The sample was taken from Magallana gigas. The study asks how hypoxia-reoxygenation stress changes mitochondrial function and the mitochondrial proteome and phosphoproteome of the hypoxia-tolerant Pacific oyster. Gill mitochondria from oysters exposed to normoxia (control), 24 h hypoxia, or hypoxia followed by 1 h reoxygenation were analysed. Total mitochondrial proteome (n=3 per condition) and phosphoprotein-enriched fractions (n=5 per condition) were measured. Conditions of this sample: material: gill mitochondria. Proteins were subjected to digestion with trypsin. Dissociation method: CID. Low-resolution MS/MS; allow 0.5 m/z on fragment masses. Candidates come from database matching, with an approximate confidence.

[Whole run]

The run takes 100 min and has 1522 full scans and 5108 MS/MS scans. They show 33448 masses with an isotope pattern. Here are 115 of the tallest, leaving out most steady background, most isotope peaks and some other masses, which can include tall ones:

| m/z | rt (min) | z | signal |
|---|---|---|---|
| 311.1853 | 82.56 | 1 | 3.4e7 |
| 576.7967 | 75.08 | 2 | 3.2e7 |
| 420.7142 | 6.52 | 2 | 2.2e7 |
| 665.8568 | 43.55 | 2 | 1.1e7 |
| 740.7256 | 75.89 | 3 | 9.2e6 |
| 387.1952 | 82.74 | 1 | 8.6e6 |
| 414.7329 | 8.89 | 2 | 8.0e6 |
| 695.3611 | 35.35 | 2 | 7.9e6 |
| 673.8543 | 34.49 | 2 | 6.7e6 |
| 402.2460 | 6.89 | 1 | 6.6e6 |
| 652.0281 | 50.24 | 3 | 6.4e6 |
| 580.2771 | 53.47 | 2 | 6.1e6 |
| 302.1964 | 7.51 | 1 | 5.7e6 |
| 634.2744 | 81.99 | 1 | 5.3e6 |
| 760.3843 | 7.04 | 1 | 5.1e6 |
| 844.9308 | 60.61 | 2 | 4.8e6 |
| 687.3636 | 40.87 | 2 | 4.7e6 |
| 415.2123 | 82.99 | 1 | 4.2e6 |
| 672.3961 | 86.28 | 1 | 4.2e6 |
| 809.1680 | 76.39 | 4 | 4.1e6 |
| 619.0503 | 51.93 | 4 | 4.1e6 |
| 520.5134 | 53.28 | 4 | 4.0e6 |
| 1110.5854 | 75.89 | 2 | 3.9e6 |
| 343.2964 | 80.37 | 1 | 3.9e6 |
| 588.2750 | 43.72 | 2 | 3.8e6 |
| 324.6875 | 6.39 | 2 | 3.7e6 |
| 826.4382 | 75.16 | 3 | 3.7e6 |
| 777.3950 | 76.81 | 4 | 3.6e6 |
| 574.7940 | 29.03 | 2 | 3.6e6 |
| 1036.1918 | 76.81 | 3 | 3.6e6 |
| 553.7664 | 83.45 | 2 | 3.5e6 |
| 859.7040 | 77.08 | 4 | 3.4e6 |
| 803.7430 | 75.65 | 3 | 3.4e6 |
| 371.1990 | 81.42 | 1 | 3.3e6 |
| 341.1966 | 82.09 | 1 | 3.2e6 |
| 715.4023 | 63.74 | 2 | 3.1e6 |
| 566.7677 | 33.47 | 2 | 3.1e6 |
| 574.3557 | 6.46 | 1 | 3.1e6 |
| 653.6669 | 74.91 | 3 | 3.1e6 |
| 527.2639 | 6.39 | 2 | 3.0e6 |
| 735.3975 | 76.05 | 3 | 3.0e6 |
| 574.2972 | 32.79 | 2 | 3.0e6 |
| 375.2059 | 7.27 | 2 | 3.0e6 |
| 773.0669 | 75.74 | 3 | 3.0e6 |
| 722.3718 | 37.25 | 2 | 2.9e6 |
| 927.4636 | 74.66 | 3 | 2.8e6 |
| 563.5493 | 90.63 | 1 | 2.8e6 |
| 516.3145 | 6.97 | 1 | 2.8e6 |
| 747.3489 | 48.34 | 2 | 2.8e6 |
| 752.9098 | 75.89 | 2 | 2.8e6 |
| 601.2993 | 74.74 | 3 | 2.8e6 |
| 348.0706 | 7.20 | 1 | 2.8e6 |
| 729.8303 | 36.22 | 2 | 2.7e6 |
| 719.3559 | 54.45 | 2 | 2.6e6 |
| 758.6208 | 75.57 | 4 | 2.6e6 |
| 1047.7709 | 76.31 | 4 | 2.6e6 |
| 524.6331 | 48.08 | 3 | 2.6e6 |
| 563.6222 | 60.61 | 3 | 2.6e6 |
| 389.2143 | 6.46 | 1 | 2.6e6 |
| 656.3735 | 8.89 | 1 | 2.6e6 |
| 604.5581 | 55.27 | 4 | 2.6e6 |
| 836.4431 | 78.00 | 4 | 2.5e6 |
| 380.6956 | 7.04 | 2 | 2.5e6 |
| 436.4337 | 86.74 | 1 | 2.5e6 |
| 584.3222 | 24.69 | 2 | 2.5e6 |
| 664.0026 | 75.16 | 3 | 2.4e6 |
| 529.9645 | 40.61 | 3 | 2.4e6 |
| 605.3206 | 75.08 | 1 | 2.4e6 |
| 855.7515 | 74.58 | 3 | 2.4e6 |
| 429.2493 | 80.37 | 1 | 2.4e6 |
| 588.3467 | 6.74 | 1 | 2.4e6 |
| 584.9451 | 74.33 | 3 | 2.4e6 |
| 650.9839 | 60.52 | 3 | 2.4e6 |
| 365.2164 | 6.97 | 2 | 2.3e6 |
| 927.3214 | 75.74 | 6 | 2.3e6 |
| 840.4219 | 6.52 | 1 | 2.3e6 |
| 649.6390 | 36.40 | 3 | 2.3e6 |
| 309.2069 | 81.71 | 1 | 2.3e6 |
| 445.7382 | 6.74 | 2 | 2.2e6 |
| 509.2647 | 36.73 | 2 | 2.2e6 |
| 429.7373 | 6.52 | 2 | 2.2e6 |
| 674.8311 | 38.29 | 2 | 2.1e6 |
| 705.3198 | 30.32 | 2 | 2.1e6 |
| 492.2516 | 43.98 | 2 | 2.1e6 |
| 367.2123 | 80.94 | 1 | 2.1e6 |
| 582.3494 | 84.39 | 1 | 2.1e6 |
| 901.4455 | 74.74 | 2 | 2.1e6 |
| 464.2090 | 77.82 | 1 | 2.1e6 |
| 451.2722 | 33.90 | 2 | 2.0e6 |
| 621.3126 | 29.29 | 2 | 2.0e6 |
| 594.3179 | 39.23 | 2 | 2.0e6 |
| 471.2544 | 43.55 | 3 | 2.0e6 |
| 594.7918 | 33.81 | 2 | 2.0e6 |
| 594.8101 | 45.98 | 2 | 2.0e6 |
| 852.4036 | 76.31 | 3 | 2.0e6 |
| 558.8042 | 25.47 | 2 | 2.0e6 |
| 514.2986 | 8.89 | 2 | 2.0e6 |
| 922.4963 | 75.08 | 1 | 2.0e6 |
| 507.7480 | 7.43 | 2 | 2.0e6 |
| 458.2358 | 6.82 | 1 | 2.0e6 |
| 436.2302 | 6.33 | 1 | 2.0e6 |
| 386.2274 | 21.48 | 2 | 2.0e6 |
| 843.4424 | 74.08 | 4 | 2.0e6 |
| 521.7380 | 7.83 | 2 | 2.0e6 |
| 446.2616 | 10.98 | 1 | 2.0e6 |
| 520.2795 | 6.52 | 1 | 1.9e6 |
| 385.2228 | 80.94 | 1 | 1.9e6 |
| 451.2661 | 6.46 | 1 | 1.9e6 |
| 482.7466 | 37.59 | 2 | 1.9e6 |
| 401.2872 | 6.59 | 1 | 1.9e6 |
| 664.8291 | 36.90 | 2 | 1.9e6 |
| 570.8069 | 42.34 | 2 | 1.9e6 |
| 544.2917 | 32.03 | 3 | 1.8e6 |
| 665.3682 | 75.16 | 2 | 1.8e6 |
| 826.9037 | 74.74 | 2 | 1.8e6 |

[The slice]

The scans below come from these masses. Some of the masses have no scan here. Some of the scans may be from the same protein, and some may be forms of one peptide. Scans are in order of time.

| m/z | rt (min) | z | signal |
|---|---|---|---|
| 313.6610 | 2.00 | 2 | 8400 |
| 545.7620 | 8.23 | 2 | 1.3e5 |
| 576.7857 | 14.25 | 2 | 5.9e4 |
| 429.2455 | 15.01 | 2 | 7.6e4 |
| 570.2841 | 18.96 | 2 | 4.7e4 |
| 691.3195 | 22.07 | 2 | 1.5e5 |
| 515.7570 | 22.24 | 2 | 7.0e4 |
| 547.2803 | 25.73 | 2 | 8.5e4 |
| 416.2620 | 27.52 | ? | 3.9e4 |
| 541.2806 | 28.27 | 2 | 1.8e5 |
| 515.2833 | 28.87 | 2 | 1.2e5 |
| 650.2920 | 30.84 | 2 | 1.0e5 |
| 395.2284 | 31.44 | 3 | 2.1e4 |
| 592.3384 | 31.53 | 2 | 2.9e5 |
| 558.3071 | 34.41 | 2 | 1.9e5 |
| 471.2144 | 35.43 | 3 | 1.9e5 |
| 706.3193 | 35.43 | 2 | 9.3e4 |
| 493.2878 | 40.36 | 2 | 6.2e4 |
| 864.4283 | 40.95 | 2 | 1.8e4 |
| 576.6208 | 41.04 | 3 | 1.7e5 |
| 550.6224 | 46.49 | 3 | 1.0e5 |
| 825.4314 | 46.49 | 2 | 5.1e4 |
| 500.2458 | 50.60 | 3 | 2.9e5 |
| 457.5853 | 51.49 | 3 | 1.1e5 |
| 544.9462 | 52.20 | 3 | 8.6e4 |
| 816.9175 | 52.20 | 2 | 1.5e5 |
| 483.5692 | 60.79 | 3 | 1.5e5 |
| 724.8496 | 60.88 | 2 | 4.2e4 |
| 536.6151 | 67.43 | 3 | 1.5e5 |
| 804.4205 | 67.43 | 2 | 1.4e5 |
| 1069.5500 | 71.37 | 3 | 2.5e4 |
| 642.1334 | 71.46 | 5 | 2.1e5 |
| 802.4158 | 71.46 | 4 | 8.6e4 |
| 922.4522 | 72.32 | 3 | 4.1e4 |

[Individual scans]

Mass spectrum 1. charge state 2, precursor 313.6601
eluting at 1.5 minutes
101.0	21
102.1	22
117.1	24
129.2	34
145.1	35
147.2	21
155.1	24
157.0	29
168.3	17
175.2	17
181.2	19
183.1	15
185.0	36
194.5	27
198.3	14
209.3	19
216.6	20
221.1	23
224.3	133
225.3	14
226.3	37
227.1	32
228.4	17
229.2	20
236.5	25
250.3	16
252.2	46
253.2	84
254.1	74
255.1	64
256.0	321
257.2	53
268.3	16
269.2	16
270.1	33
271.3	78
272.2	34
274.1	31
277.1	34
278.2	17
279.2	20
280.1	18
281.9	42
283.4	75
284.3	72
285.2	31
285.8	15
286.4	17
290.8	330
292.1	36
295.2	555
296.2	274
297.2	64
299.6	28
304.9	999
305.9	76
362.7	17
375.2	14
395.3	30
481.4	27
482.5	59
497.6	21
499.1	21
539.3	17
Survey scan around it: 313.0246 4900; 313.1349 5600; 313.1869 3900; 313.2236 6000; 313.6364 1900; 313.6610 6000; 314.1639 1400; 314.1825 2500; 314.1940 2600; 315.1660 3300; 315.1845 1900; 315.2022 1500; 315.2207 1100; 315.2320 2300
Assigned peaks: none made
Top candidate: no reliable match

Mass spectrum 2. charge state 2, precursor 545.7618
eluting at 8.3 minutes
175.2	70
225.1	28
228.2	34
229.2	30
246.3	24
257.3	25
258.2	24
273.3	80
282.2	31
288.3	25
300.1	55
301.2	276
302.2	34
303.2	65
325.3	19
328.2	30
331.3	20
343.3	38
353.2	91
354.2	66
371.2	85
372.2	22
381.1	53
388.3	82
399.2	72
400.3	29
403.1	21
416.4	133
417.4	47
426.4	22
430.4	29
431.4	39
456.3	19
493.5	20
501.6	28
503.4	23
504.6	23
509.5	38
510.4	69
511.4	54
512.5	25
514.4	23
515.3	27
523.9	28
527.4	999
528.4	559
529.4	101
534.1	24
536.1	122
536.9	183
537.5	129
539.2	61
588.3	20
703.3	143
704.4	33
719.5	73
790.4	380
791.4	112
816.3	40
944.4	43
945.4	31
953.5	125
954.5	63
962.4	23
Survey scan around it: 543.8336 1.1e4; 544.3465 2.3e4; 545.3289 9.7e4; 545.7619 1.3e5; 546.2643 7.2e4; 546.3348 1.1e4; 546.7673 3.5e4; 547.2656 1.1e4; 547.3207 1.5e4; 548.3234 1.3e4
Assigned peaks: 790.4 -> y7; 301.2 -> b2; 536.9 -> precursor-H2O(2+); 703.3 -> b6; 953.5 -> y8; 791.4 -> y7+i; 371.2 -> y3-NH3; 388.3 -> y3; 273.3 -> a2; 954.5 -> y8+i; 944.4 -> b8; 816.3 -> b7; 704.4 -> b6+i; 945.4 -> b8+i; 503.4 -> y4; 372.2 -> b3; 588.3 -> b5
Top candidate: HYASEDIQK
Est. probability: 95%
Not ruled out: none found
Protein: Spectrin beta chain, brain 4 (A0A8W8I7X5, Magallana gigas)

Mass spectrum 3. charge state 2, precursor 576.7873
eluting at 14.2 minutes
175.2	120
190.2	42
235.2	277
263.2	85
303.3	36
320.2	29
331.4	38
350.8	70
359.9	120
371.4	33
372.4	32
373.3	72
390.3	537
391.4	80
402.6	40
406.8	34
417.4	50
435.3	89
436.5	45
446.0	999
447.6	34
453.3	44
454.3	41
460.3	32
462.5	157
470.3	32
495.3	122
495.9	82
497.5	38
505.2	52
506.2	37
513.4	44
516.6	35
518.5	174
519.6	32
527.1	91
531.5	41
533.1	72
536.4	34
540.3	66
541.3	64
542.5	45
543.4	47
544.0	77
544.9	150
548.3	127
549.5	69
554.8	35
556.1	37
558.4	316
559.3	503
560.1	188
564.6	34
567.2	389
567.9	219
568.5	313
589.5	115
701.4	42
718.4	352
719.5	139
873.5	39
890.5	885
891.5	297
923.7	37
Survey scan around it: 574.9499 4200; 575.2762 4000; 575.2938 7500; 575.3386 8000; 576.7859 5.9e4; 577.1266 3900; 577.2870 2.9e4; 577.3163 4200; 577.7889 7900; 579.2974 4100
Assigned peaks: none made
Top candidate: none found

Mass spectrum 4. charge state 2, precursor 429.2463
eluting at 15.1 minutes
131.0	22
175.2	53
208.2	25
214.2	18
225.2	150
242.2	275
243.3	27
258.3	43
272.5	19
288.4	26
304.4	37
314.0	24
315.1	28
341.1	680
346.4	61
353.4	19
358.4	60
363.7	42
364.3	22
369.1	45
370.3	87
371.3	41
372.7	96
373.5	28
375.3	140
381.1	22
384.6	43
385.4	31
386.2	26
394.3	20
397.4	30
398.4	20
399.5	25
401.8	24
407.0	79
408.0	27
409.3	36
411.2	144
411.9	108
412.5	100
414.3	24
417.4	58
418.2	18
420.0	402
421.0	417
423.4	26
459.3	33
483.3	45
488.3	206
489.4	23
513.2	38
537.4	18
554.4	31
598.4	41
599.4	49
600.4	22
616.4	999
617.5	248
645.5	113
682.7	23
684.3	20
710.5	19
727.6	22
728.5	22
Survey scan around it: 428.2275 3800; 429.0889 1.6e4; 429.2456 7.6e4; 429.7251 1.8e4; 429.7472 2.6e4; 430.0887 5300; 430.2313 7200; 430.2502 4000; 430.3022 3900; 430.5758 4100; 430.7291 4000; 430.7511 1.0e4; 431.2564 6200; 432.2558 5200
Assigned peaks: 616.4 -> y5; 420.0 -> precursor-H2O(2+); 242.2 -> b2; 617.5 -> y5+i; 488.3 -> y4; 225.2 -> b2-NH3; 375.3 -> y3; 372.7 -> y6(2+); 370.3 -> b3; 175.2 -> y1; 599.4 -> y5-NH3; 483.3 -> b4; 598.4 -> y5-H2O; 554.4 -> b5; 489.4 -> y4+i; 600.4 -> y5-NH3+i; 214.2 -> a2; 537.4 -> b5-NH3
Top candidate: LQQLAER
Est. probability: 99%
Not ruled out: none found
Protein: Spectrin beta chain, brain 4 (A0A8W8I7X5, Magallana gigas)

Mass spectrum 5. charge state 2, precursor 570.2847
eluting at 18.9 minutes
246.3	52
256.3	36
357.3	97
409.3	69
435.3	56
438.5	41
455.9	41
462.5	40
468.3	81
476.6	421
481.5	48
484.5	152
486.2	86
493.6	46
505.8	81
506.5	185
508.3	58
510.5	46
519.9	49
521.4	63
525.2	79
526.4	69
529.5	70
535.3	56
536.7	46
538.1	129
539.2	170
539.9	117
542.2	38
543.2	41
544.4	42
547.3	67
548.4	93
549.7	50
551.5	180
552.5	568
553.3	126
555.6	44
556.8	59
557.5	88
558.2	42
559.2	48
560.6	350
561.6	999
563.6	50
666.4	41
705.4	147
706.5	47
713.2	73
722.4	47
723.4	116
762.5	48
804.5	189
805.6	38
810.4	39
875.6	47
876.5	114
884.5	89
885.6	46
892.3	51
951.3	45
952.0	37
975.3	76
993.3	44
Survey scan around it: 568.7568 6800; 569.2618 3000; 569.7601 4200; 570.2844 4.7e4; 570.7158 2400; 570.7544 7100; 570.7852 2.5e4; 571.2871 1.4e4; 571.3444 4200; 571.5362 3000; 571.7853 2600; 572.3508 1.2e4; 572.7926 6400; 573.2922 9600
Assigned peaks: 561.6 -> precursor-H2O(2+); 705.4 -> y7-H2O; 723.4 -> y7; 876.5 -> b9-H2O; 505.8 -> y10(2+); 409.3 -> y3; 508.3 -> y4; 246.3 -> y2; 543.2 -> b6-H2O; 666.4 -> y6; 810.4 -> y8
Top candidate: EAESGSAVYVK
Est. probability: 98%
Not ruled out: none found
Protein: COR domain-containing protein (A0A8W8NYD4, Magallana gigas)

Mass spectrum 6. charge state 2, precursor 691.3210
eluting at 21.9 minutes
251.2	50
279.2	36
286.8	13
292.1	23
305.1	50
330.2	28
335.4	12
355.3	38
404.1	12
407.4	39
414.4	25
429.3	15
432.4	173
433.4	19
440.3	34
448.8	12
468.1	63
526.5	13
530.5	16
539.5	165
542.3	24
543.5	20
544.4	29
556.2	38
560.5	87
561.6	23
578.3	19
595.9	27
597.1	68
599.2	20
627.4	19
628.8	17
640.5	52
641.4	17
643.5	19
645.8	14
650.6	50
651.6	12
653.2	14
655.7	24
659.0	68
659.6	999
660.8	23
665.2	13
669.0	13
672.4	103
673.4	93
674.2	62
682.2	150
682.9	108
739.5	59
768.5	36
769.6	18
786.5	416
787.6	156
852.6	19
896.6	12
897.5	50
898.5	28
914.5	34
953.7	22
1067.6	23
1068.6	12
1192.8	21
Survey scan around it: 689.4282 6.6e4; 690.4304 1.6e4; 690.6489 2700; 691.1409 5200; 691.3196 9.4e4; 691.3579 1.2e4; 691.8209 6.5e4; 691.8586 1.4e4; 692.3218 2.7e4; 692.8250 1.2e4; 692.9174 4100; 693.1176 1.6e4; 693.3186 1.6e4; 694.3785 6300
Assigned peaks: 786.5 -> y7; 432.4 -> y4; 539.5 -> y9(2+); 787.6 -> y7+i; 682.2 -> precursor-H2O(2+); 672.4 -> y6-NH3; 560.5 -> y5; 468.1 -> b3; 305.1 -> b2; 897.5 -> y8-NH3; 768.5 -> y7-H2O; 440.3 -> a3; 914.5 -> y8; 898.5 -> y8-NH3+i; 414.4 -> y4-H2O; 542.3 -> y5-H2O; 561.6 -> y5+i; 1192.8 -> y10; 433.4 -> y4+i
Top candidate: (+42.01)-M(+15.99)DYQPEKPSTK
Est. probability: 99%
Not ruled out: none found
Protein: V-type proton ATPase 21 kDa proteolipid subunit c'' (A0A8W8JMS4, Magallana gigas)

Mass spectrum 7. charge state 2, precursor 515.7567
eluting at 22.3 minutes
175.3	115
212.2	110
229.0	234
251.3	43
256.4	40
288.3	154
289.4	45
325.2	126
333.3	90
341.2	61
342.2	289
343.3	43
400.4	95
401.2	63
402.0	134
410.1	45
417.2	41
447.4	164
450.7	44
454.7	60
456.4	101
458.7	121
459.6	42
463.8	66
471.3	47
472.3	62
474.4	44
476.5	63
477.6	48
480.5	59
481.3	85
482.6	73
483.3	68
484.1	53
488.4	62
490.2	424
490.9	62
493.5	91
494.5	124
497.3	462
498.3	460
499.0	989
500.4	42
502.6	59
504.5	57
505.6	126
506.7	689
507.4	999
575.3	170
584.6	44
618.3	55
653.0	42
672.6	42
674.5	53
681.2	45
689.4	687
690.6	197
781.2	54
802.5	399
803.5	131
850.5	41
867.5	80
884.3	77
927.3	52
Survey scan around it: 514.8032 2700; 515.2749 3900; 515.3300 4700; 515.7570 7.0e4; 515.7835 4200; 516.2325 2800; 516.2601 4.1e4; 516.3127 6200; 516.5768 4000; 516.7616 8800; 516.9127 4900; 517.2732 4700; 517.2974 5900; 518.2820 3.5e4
Assigned peaks: 506.7 -> precursor-H2O(2+); 689.4 -> y5; 802.5 -> y6; 342.2 -> b3; 229.0 -> b2; 690.6 -> y5+i; 575.3 -> y4; 447.4 -> y3; 288.3 -> y4(2+); 402.0 -> y6(2+); 803.5 -> y6+i; 325.2 -> b3-NH3; 458.7 -> y7(2+); 212.2 -> b2-NH3; 456.4 -> b4; 333.3 -> y2; 867.5 -> b7-NH3; 884.3 -> b7
Top candidate: NNLNQNWK
Est. probability: 99%
Not ruled out: none found
Protein: Spectrin beta chain, brain 4 (A0A8W8I7X5, Magallana gigas)

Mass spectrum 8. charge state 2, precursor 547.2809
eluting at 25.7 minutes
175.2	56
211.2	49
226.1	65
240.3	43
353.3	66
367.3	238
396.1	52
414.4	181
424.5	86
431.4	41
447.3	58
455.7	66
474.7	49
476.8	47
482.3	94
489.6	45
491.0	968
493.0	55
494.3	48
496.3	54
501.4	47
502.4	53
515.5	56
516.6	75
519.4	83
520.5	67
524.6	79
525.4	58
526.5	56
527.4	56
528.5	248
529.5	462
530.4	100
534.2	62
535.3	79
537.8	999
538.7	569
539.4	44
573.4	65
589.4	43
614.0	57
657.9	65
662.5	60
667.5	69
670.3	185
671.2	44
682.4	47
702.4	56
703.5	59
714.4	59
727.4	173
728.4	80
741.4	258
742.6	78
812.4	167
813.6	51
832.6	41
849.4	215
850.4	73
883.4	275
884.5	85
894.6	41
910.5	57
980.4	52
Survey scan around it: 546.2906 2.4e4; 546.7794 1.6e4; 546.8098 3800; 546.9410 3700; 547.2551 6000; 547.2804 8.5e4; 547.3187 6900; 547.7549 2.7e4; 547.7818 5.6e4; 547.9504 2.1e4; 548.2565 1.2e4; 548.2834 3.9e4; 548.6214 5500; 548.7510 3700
Assigned peaks: 537.8 -> precursor-H2O(2+); 491.0 -> y10(2+); 883.4 -> y9; 741.4 -> y7; 367.3 -> y3; 670.3 -> y6; 727.4 -> b8; 812.4 -> y8; 482.3 -> y4; 424.5 -> b5; 884.5 -> y9+i; 728.4 -> b8+i; 742.6 -> y7+i; 353.3 -> b4; 980.4 -> y10; 211.2 -> b2; 671.2 -> y6+i
Top candidate: LPAAASTDYGK
Est. probability: 99%
Not ruled out: none found
Protein: Spectrin beta chain, brain 4 (A0A8W8I7X5, Magallana gigas)

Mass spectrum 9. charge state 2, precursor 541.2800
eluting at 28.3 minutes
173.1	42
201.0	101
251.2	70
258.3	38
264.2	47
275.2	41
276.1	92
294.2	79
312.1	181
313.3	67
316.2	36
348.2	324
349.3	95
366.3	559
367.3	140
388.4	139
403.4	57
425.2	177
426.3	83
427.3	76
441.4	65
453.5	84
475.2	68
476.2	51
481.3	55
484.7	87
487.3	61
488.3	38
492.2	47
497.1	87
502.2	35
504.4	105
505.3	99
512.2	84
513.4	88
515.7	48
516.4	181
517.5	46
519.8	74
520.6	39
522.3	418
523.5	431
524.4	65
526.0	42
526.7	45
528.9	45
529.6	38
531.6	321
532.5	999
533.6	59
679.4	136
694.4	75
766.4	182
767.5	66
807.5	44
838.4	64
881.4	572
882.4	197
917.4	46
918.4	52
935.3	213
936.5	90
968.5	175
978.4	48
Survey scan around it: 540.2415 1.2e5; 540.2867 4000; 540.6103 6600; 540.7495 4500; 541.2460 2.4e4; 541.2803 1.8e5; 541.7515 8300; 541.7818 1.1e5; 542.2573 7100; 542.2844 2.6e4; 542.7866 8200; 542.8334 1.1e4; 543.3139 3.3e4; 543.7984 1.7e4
Assigned peaks: 532.5 -> precursor-H2O(2+); 881.4 -> y7; 882.4 -> y7+i; 766.4 -> y6; 516.4 -> y4; 968.5 -> y8; 388.4 -> y3; 679.4 -> y5; 201.0 -> b2; 484.7 -> y8(2+); 694.4 -> b6; 767.5 -> y6+i; 441.4 -> y7(2+); 918.4 -> b8-NH3; 517.5 -> y4+i; 917.4 -> b8-H2O; 807.5 -> b7; 173.1 -> a2; 275.2 -> y2; 316.2 -> b3
Top candidate: LSDSYQLQK
Est. probability: 99%
Not ruled out: none found
Protein: Spectrin beta chain, brain 4 (A0A8W8I7X5, Magallana gigas)

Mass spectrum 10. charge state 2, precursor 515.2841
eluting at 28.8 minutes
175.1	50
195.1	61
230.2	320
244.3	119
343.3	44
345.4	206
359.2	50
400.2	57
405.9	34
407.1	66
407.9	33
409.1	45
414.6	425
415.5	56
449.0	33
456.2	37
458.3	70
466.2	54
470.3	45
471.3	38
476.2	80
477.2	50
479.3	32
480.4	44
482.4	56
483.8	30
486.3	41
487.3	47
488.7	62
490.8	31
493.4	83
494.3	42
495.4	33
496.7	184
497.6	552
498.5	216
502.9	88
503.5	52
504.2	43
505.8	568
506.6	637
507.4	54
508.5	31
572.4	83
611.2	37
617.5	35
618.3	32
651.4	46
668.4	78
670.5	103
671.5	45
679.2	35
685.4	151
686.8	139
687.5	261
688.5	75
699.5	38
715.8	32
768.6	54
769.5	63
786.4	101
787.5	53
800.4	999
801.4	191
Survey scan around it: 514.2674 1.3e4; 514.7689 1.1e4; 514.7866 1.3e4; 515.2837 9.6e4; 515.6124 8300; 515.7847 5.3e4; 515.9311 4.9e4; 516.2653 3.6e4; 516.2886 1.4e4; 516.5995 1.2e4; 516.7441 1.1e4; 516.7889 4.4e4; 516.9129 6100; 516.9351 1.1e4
Assigned peaks: 800.4 -> y7; 506.6 -> precursor-H2O(2+); 230.2 -> b2; 687.5 -> y6; 345.4 -> y3; 801.4 -> y7+i; 685.4 -> b6; 244.3 -> y2; 670.5 -> y6-NH3; 786.4 -> b7; 572.4 -> y5 or b5; 668.4 -> b6-NH3; 688.5 -> y6+i; 769.5 -> b7-NH3; 787.5 -> b7+i; 671.5 -> y6-NH3+i; 343.3 -> b3
Top candidate: TQIDNITPK
Est. probability: 99%
Not ruled out: none found
Protein: Calponin-homology (CH) domain-containing protein (A0A8W8JB86, Magallana gigas)

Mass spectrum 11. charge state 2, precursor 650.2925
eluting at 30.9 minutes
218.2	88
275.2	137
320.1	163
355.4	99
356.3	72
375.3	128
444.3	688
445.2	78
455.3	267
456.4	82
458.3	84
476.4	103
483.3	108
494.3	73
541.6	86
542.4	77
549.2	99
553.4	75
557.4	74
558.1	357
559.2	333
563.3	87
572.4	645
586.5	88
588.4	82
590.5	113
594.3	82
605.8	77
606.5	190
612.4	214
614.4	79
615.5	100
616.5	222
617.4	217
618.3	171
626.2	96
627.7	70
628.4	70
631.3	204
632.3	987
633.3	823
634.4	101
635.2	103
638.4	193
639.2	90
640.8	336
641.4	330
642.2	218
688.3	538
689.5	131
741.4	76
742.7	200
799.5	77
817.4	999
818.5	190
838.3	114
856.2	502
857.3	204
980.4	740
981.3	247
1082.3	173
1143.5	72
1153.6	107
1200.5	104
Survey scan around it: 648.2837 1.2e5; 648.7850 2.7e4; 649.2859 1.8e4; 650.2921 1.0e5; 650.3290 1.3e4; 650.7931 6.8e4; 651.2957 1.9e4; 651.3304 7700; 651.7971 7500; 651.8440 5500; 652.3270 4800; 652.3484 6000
Assigned peaks: 817.4 -> y7; 980.4 -> y8; 444.3 -> y4; 572.4 -> y9(2+); 688.3 -> y6; 856.2 -> b7; 559.2 -> y5; 641.4 -> precursor-H2O(2+); 455.3 -> a4; 981.3 -> y8+i; 612.4 -> b5; 857.3 -> b7+i; 818.5 -> y7+i; 1082.3 -> b9; 320.1 -> b3; 689.5 -> y6+i; 838.3 -> b7-H2O; 483.3 -> b4; 1153.6 -> b10; 1200.5 -> y10; 218.2 -> y2; 594.3 -> b5-H2O; 445.2 -> y4+i; 799.5 -> y7-H2O; 741.4 -> b6; 1143.5 -> y9
Top candidate: VGYYEEDPEAK
Est. probability: 99%
Not ruled out: none found
Protein: Calponin-homology (CH) domain-containing protein (A0A8W8JB86, Magallana gigas)

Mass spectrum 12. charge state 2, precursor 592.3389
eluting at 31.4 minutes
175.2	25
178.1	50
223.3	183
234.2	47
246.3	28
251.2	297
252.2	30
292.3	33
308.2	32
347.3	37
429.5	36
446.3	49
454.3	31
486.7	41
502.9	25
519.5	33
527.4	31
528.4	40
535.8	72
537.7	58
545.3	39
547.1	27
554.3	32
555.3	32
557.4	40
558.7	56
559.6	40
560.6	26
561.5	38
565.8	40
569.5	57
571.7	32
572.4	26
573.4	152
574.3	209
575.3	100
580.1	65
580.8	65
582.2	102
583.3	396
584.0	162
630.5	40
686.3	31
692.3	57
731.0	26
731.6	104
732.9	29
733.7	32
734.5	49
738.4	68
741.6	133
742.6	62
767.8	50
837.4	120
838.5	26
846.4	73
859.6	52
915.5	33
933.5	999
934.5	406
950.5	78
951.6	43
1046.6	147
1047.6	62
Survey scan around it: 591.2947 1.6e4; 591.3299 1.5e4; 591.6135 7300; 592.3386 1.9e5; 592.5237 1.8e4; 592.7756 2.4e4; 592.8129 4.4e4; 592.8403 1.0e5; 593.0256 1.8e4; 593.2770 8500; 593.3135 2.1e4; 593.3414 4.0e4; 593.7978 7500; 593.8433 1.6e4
Assigned peaks: 933.5 -> y9; 934.5 -> y9+i; 583.3 -> precursor-H2O(2+); 251.2 -> b2; 223.3 -> a2; 1046.6 -> y10; 837.4 -> b8; 950.5 -> b9; 846.4 -> y8; 738.4 -> b7; 1047.6 -> y10+i; 446.3 -> y4; 234.2 -> y2; 951.6 -> b9+i; 347.3 -> y3; 915.5 -> y9-H2O; 554.3 -> b5; 838.5 -> b8+i
Top candidate: HISSEAIVLSK
Est. probability: 99%
Not ruled out: none found
Protein: Dolichyl-diphosphooligosaccharide--protein glycosyltransferase subunit 2 (CGI_10009177, K1QHM2, Magallana gigas)

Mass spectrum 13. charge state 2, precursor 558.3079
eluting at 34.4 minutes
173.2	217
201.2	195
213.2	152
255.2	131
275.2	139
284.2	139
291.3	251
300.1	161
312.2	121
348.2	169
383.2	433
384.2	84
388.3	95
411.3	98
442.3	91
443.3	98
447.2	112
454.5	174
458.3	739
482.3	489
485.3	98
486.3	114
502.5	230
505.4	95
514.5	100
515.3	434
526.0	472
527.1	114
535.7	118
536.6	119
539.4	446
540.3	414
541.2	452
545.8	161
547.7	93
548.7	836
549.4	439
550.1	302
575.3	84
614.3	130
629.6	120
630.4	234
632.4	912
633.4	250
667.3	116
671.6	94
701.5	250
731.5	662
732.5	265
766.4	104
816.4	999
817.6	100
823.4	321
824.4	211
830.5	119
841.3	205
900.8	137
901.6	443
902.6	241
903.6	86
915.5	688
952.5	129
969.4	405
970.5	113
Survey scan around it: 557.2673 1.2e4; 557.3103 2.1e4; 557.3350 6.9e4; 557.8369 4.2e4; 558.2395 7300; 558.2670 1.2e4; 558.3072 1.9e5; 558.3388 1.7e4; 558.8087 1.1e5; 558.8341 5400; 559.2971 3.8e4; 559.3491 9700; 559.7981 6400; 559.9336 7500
Assigned peaks: 816.4 -> y7; 458.3 -> y8(2+); 915.5 -> y8; 549.4 -> precursor-H2O(2+); 969.4 -> b9; 823.4 -> b8-H2O; 701.5 -> y6; 630.4 -> y5; 502.5 -> y4; 173.2 -> a2; 841.3 -> b8; 201.2 -> b2; 300.1 -> b3; 275.2 -> y2; 614.3 -> b6; 952.5 -> b9-NH3; 486.3 -> b5; 970.5 -> b9+i; 817.6 -> y7+i; 485.3 -> y4-NH3; 388.3 -> y3
Top candidate: SLVDAQNLQK
Est. probability: 99%
Not ruled out: none found
Protein: Spectrin beta chain, brain 4 (A0A8W8I7X5, Magallana gigas)

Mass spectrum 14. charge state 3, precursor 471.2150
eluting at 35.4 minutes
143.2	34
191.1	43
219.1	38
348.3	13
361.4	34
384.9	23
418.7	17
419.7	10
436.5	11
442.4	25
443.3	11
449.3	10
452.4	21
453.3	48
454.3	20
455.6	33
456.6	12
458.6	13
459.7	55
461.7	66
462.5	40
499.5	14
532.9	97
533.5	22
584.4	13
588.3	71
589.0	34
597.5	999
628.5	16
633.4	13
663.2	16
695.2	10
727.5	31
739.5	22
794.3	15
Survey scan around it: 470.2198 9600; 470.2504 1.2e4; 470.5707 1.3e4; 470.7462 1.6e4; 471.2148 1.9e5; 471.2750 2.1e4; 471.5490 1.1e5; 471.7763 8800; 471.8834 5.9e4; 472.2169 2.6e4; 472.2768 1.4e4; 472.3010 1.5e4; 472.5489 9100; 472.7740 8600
Assigned peaks: 597.5 -> y9(2+); 532.9 -> y8(2+); 588.3 -> y9-H2O(2+); 191.1 -> a2; 219.1 -> b2; 361.4 -> y5(2+); 442.4 -> y10(3+)
Top candidate: SMEEVDENFRR
Est. probability: 95%
Not ruled out: none found
Protein: Pyruvate carboxylase (A0A8W8HSZ2, Magallana gigas)

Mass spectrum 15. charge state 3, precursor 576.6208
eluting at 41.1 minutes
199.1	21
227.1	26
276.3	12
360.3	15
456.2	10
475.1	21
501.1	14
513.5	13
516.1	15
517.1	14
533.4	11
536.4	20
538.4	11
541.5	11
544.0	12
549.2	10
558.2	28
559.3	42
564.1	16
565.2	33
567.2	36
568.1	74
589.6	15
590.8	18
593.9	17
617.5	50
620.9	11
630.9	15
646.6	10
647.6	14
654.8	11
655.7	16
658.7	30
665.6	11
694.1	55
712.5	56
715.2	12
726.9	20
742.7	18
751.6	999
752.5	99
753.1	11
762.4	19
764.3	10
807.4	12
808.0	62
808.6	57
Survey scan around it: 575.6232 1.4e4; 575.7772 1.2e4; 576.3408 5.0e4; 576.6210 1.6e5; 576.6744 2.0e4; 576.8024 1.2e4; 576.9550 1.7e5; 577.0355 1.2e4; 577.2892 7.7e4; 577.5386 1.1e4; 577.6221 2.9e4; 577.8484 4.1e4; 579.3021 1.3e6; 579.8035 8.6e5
Assigned peaks: 751.6 -> y13(2+); 808.0 -> y14(2+); 694.1 -> y12(2+); 658.7 -> y11(2+); 227.1 -> b2; 199.1 -> a2; 536.4 -> y9(2+)
Top candidate: ILDAEDVDVNRPDEK
Est. probability: 99%
Not ruled out: none found
Protein: Spectrin beta chain, brain 4 (A0A8W8I7X5, Magallana gigas)

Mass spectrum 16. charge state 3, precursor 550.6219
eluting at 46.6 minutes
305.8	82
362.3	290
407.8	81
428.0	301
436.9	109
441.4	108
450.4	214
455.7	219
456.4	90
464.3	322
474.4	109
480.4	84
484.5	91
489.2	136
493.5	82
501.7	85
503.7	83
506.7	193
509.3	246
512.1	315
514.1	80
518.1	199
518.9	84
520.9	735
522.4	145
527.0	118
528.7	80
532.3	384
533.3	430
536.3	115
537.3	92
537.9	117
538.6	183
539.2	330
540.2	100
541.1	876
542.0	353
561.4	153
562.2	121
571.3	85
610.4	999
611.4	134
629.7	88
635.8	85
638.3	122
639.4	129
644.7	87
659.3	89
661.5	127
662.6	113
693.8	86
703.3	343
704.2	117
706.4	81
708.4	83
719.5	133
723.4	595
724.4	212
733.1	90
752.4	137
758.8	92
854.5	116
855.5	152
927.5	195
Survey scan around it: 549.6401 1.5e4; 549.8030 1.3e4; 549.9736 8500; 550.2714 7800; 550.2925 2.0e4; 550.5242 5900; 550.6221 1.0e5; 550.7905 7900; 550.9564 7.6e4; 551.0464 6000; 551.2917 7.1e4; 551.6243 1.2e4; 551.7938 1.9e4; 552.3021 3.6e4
Assigned peaks: 610.4 -> y5; 520.9 -> b10(2+); 723.4 -> y6; 533.3 -> y9(2+); 464.3 -> b9(2+); 362.3 -> y3; 509.3 -> y4; 724.4 -> y6+i; 927.5 -> b9; 752.4 -> b14(2+); 611.4 -> y5+i; 733.1 -> y13(2+); 571.3 -> b11(2+); 407.8 -> b8(2+); 706.4 -> y6-NH3
Top candidate: GKLDGNNDLITFSQK
Est. probability: 99%
Not ruled out: none found
Protein: a variant or close relative of Isocitrate dehydrogenase [NADP] (CGI_10012610, K1RZE2, Magallana gigas)

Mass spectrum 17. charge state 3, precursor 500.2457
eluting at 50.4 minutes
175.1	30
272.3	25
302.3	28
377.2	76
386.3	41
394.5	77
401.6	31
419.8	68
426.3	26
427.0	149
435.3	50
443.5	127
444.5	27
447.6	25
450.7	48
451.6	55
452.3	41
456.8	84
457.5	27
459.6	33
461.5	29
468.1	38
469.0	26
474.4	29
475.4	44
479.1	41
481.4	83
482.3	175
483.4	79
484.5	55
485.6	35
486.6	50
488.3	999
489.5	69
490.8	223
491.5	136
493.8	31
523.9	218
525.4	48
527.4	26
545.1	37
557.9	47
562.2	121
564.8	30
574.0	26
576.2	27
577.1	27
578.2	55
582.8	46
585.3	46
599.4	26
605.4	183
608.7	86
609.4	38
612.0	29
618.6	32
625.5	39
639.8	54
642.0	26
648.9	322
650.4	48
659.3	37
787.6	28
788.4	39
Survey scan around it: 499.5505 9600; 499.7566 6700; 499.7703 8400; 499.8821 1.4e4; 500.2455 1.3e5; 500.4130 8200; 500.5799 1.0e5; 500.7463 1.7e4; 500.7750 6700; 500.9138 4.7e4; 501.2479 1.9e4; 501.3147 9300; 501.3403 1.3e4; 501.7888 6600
Assigned peaks: none made
Top candidate: not identified

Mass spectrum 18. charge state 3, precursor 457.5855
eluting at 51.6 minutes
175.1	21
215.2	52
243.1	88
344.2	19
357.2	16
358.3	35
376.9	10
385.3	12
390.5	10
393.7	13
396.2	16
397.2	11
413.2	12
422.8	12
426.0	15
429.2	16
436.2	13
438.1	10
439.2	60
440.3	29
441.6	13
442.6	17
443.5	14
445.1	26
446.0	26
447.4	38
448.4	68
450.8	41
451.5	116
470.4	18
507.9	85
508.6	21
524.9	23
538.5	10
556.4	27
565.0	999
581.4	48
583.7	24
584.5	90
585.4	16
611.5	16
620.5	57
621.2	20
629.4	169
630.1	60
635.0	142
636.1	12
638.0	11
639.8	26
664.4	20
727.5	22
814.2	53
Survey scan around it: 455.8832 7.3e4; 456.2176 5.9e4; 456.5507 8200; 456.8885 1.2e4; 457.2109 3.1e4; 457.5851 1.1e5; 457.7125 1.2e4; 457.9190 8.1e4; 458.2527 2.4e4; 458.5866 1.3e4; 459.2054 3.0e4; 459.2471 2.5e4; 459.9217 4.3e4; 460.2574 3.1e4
Assigned peaks: none made
Top candidate: no reliable match

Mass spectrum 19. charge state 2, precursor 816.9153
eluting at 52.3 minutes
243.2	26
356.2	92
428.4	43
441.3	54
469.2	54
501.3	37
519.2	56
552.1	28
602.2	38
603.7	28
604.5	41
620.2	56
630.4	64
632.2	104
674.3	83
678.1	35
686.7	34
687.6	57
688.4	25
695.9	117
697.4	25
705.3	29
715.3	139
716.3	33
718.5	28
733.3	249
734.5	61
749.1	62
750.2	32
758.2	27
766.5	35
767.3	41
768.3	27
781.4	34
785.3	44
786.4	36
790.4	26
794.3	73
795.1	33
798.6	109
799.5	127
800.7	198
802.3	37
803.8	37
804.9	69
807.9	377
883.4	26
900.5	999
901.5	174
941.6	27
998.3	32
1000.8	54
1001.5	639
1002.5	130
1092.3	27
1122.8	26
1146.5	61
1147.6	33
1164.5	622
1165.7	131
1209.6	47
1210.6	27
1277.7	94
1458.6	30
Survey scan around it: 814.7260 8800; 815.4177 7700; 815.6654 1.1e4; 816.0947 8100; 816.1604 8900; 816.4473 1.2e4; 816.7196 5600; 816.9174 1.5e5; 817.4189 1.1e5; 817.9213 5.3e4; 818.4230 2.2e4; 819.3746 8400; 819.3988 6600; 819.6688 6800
Assigned peaks: 900.5 -> y8; 1001.5 -> y9; 1164.5 -> y10; 807.9 -> precursor-H2O(2+); 733.3 -> b6; 901.5 -> y8+i; 715.3 -> b6-H2O; 1165.7 -> y10+i; 1002.5 -> y9+i; 695.9 -> y12(2+); 632.2 -> b5; 1277.7 -> y11; 356.2 -> b3; 674.3 -> y6; 1146.5 -> y10-H2O; 734.5 -> b6+i; 441.3 -> a4; 469.2 -> b4; 785.3 -> y7-H2O; 604.5 -> a5; 501.3 -> y9(2+); 716.3 -> b6-H2O+i; 1458.6 -> b13; 705.3 -> a6; 941.6 -> b8-H2O; 883.4 -> y8-NH3; 243.2 -> b2
Top candidate: LELIYTPEGGQEQR
Est. probability: 99%
Not ruled out: none found
Protein: Isocitrate dehydrogenase [NADP] (CGI_10012610, K1RZE2, Magallana gigas)

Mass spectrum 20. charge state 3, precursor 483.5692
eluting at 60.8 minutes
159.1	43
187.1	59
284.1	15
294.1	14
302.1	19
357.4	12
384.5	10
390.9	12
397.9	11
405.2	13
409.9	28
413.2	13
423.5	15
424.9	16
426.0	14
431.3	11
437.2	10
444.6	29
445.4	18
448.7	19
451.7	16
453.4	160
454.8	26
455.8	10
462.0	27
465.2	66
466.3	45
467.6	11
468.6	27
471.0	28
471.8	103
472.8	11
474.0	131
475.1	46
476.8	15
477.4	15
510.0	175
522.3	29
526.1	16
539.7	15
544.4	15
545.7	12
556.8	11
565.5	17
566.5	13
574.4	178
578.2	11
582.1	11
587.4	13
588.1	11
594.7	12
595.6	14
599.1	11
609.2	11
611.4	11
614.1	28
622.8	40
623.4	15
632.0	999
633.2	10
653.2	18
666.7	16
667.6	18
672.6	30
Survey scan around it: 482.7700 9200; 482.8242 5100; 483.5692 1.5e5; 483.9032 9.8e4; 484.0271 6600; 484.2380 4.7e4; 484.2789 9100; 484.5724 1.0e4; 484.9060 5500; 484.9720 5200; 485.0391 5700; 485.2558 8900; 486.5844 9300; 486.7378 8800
Assigned peaks: 632.0 -> y10(2+); 574.4 -> y9(2+); 510.0 -> y8(2+); 453.4 -> y7(2+); 187.1 -> b2; 622.8 -> y10-H2O(2+); 409.9 -> y6(2+)
Top candidate: DADELSDWIKEK
Est. probability: 99%
Not ruled out: none found
Protein: Spectrin beta chain, brain 4 (A0A8W8I7X5, Magallana gigas)

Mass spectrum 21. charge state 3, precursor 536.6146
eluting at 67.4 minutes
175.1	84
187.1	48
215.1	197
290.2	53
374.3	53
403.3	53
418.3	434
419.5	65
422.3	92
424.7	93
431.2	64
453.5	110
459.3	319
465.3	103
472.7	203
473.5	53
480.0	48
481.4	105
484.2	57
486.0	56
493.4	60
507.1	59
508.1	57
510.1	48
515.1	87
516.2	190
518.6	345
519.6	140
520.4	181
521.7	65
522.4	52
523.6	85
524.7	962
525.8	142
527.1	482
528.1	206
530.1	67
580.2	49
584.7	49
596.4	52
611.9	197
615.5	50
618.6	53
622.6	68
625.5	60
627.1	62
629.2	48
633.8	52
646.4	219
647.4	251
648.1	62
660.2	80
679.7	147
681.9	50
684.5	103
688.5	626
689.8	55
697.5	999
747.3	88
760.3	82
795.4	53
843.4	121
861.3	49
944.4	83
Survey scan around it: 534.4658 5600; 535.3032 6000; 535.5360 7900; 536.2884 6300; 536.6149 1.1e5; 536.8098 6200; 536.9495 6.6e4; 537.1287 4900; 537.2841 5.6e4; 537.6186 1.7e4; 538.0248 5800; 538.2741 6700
Assigned peaks: 697.5 -> y12(2+); 688.5 -> y12-H2O(2+); 418.3 -> y3; 647.4 -> b6; 646.4 -> y5; 215.1 -> b2; 516.2 -> y4-NH3; 481.4 -> y8(2+); 424.7 -> y7(2+); 422.3 -> b8-H2O(2+); 747.3 -> y6; 175.1 -> y1; 760.3 -> b7; 660.2 -> b12(2+); 290.2 -> y2; 374.3 -> y6(2+); 187.1 -> a2
Top candidate: LTPSTFLTTIDQDR
Est. probability: 99%
Not ruled out: none found
Protein: Dolichyl-diphosphooligosaccharide--protein glycosyltransferase subunit 2 (CGI_10009177, K1QHM2, Magallana gigas)

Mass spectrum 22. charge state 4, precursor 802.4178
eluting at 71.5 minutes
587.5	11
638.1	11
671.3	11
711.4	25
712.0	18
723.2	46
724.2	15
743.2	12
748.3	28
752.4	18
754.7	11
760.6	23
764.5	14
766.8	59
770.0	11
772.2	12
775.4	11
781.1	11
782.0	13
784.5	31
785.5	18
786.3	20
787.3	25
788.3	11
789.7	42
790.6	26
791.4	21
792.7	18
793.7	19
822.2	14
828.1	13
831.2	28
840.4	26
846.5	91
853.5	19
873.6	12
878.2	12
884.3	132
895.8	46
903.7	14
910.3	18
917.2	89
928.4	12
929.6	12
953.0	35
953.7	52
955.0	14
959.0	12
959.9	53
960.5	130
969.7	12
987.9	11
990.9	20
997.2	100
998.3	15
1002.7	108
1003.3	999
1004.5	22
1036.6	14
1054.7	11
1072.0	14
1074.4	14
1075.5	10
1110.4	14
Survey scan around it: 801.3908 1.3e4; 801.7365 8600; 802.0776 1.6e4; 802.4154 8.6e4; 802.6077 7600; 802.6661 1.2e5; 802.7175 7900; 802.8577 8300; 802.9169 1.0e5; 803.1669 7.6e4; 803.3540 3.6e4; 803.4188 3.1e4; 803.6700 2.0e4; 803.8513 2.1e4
Assigned peaks: 1003.3 -> b18(2+); 884.3 -> y22(3+); 846.5 -> y21(3+); 917.2 -> y23(3+) or y15(2+); 953.0 -> y16(2+); 784.5 -> b7; 785.5 -> b7+i
Top candidate: EEEAVIIEM(+15.99)NQAVTLTFALRYLNFFTK
Est. probability: 90%
Not ruled out: none found
Protein: DNA sliding clamp PCNA (A0A8W8ICE0, Magallana gigas)

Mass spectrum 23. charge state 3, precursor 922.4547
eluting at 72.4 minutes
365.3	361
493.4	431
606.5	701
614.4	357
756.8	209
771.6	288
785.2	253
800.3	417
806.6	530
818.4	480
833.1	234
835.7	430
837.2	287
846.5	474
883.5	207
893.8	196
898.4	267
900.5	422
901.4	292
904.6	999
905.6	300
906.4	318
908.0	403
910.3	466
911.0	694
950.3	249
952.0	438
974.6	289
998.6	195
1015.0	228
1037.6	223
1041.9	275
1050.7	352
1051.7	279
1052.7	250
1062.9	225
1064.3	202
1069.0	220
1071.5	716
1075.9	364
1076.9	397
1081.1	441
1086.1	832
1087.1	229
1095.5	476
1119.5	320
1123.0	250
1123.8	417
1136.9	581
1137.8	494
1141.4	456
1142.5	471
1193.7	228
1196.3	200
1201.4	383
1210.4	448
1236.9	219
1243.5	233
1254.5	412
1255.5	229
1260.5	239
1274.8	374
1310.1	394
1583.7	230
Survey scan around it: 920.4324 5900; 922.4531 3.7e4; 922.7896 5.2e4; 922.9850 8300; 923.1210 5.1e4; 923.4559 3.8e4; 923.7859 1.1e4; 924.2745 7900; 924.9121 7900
Assigned peaks: 606.5 -> y5; 806.6 -> y7; 818.4 -> b8; 493.4 -> y4; 1310.1 -> b25(2+); 1201.4 -> b23(2+); 1274.8 -> b24(2+); 365.3 -> y3; 1050.7 -> y9; 974.6 -> y18(2+); 771.6 -> b15(2+); 1051.7 -> y9+i; 898.4 -> b9-NH3; 1069.0 -> y20(2+); 756.8 -> y14(2+)
Top candidate: TGNDLESTPIIIADTSSDESLLQM(+15.99)AK
Est. probability: 90%
Not ruled out: none found
Protein: Saccharopine dehydrogenase NADP binding domain-containing protein (A0A8W8IFC2, Magallana gigas)

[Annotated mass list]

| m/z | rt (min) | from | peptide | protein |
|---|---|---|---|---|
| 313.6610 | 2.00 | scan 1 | unlabelled | - |
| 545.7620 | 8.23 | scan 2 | HYASEDIQK | Spectrin beta chain, brain 4 (A0A8W8I7X5) |
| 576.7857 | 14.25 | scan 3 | unlabelled | - |
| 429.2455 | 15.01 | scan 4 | LQQLAER | Spectrin beta chain, brain 4 (A0A8W8I7X5) |
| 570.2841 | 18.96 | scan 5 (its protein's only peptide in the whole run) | EAESGSAVYVK | COR domain-containing protein (A0A8W8NYD4) (rests on one peptide) |
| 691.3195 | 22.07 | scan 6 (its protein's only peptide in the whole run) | (+42.01)-M(+15.99)DYQPEKPSTK | V-type proton ATPase 21 kDa proteolipid subunit c'' (A0A8W8JMS4) (rests on one peptide) |
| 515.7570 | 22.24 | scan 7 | NNLNQNWK | Spectrin beta chain, brain 4 (A0A8W8I7X5) |
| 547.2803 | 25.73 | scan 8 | LPAAASTDYGK | Spectrin beta chain, brain 4 (A0A8W8I7X5) |
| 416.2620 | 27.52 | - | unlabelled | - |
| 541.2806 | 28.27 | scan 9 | LSDSYQLQK | Spectrin beta chain, brain 4 (A0A8W8I7X5) |
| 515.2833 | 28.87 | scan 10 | TQIDNITPK | Calponin-homology (CH) domain-containing protein (A0A8W8JB86) |
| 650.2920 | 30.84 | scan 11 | VGYYEEDPEAK | Calponin-homology (CH) domain-containing protein (A0A8W8JB86) |
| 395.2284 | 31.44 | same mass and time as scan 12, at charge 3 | HISSEAIVLSK | Dolichyl-diphosphooligosaccharide--protein glycosyltransferase subunit 2 (K1QHM2) |
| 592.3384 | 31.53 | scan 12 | HISSEAIVLSK | Dolichyl-diphosphooligosaccharide--protein glycosyltransferase subunit 2 (K1QHM2) |
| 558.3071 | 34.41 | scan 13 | SLVDAQNLQK | Spectrin beta chain, brain 4 (A0A8W8I7X5) |
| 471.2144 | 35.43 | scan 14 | SMEEVDENFRR | Pyruvate carboxylase (A0A8W8HSZ2) |
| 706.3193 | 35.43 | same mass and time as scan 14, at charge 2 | SMEEVDENFRR | Pyruvate carboxylase (A0A8W8HSZ2) |
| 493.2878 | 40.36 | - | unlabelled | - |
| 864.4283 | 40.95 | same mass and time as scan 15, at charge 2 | ILDAEDVDVNRPDEK | Spectrin beta chain, brain 4 (A0A8W8I7X5) |
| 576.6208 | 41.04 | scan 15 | ILDAEDVDVNRPDEK | Spectrin beta chain, brain 4 (A0A8W8I7X5) |
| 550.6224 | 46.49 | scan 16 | GKLDGNNDLITFSQK | a variant or close relative of Isocitrate dehydrogenase [NADP] (K1RZE2) |
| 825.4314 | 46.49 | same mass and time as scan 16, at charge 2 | GKLDGNNDLITFSQK | a variant or close relative of Isocitrate dehydrogenase [NADP] (K1RZE2) |
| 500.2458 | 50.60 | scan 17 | unlabelled | - |
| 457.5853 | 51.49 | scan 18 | unlabelled | - |
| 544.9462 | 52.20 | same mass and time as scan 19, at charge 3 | LELIYTPEGGQEQR | Isocitrate dehydrogenase [NADP] (K1RZE2) |
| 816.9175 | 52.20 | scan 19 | LELIYTPEGGQEQR | Isocitrate dehydrogenase [NADP] (K1RZE2) |
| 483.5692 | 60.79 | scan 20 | DADELSDWIKEK | Spectrin beta chain, brain 4 (A0A8W8I7X5) |
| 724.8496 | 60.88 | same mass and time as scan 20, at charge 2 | DADELSDWIKEK | Spectrin beta chain, brain 4 (A0A8W8I7X5) |
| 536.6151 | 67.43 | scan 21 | LTPSTFLTTIDQDR | Dolichyl-diphosphooligosaccharide--protein glycosyltransferase subunit 2 (K1QHM2) |
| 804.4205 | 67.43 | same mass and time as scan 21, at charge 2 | LTPSTFLTTIDQDR | Dolichyl-diphosphooligosaccharide--protein glycosyltransferase subunit 2 (K1QHM2) |
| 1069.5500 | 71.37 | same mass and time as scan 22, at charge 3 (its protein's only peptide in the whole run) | EEEAVIIEM(+15.99)NQAVTLTFALRYLNFFTK | DNA sliding clamp PCNA (A0A8W8ICE0) (rests on one peptide) |
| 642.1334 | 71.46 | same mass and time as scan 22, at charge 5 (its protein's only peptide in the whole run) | EEEAVIIEM(+15.99)NQAVTLTFALRYLNFFTK | DNA sliding clamp PCNA (A0A8W8ICE0) (rests on one peptide) |
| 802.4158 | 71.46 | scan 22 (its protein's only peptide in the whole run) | EEEAVIIEM(+15.99)NQAVTLTFALRYLNFFTK | DNA sliding clamp PCNA (A0A8W8ICE0) (rests on one peptide) |
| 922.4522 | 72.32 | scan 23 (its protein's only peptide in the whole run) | TGNDLESTPIIIADTSSDESLLQM(+15.99)AK | Saccharopine dehydrogenase NADP binding domain-containing protein (A0A8W8IFC2) (rests on one peptide) |

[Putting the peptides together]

- Scans 2, 4, 7, 8, 9, 13, 15 and 20: 8 peptides of Spectrin beta chain, brain 4 (A0A8W8I7X5, Magallana gigas). These scans cover residues 216-230, 386-392, 1400-1411, 1623-1643, 2430-2437, 2556-2564 and 2631-2639 of its 4128 residues.
- Scans 10 and 11: 2 peptides of Calponin-homology (CH) domain-containing protein (A0A8W8JB86, Magallana gigas). These scans cover residues 547-557 and 2006-2014 of its 3219 residues.
- Scans 12 and 21: 2 peptides of Dolichyl-diphosphooligosaccharide--protein glycosyltransferase subunit 2 (CGI_10009177, K1QHM2, Magallana gigas). These scans cover residues 21-34 and 338-348 of its 706 residues.
- Scans 16 and 19: 2 peptides of Isocitrate dehydrogenase [NADP] (CGI_10012610, K1RZE2, Magallana gigas) or of its close relatives.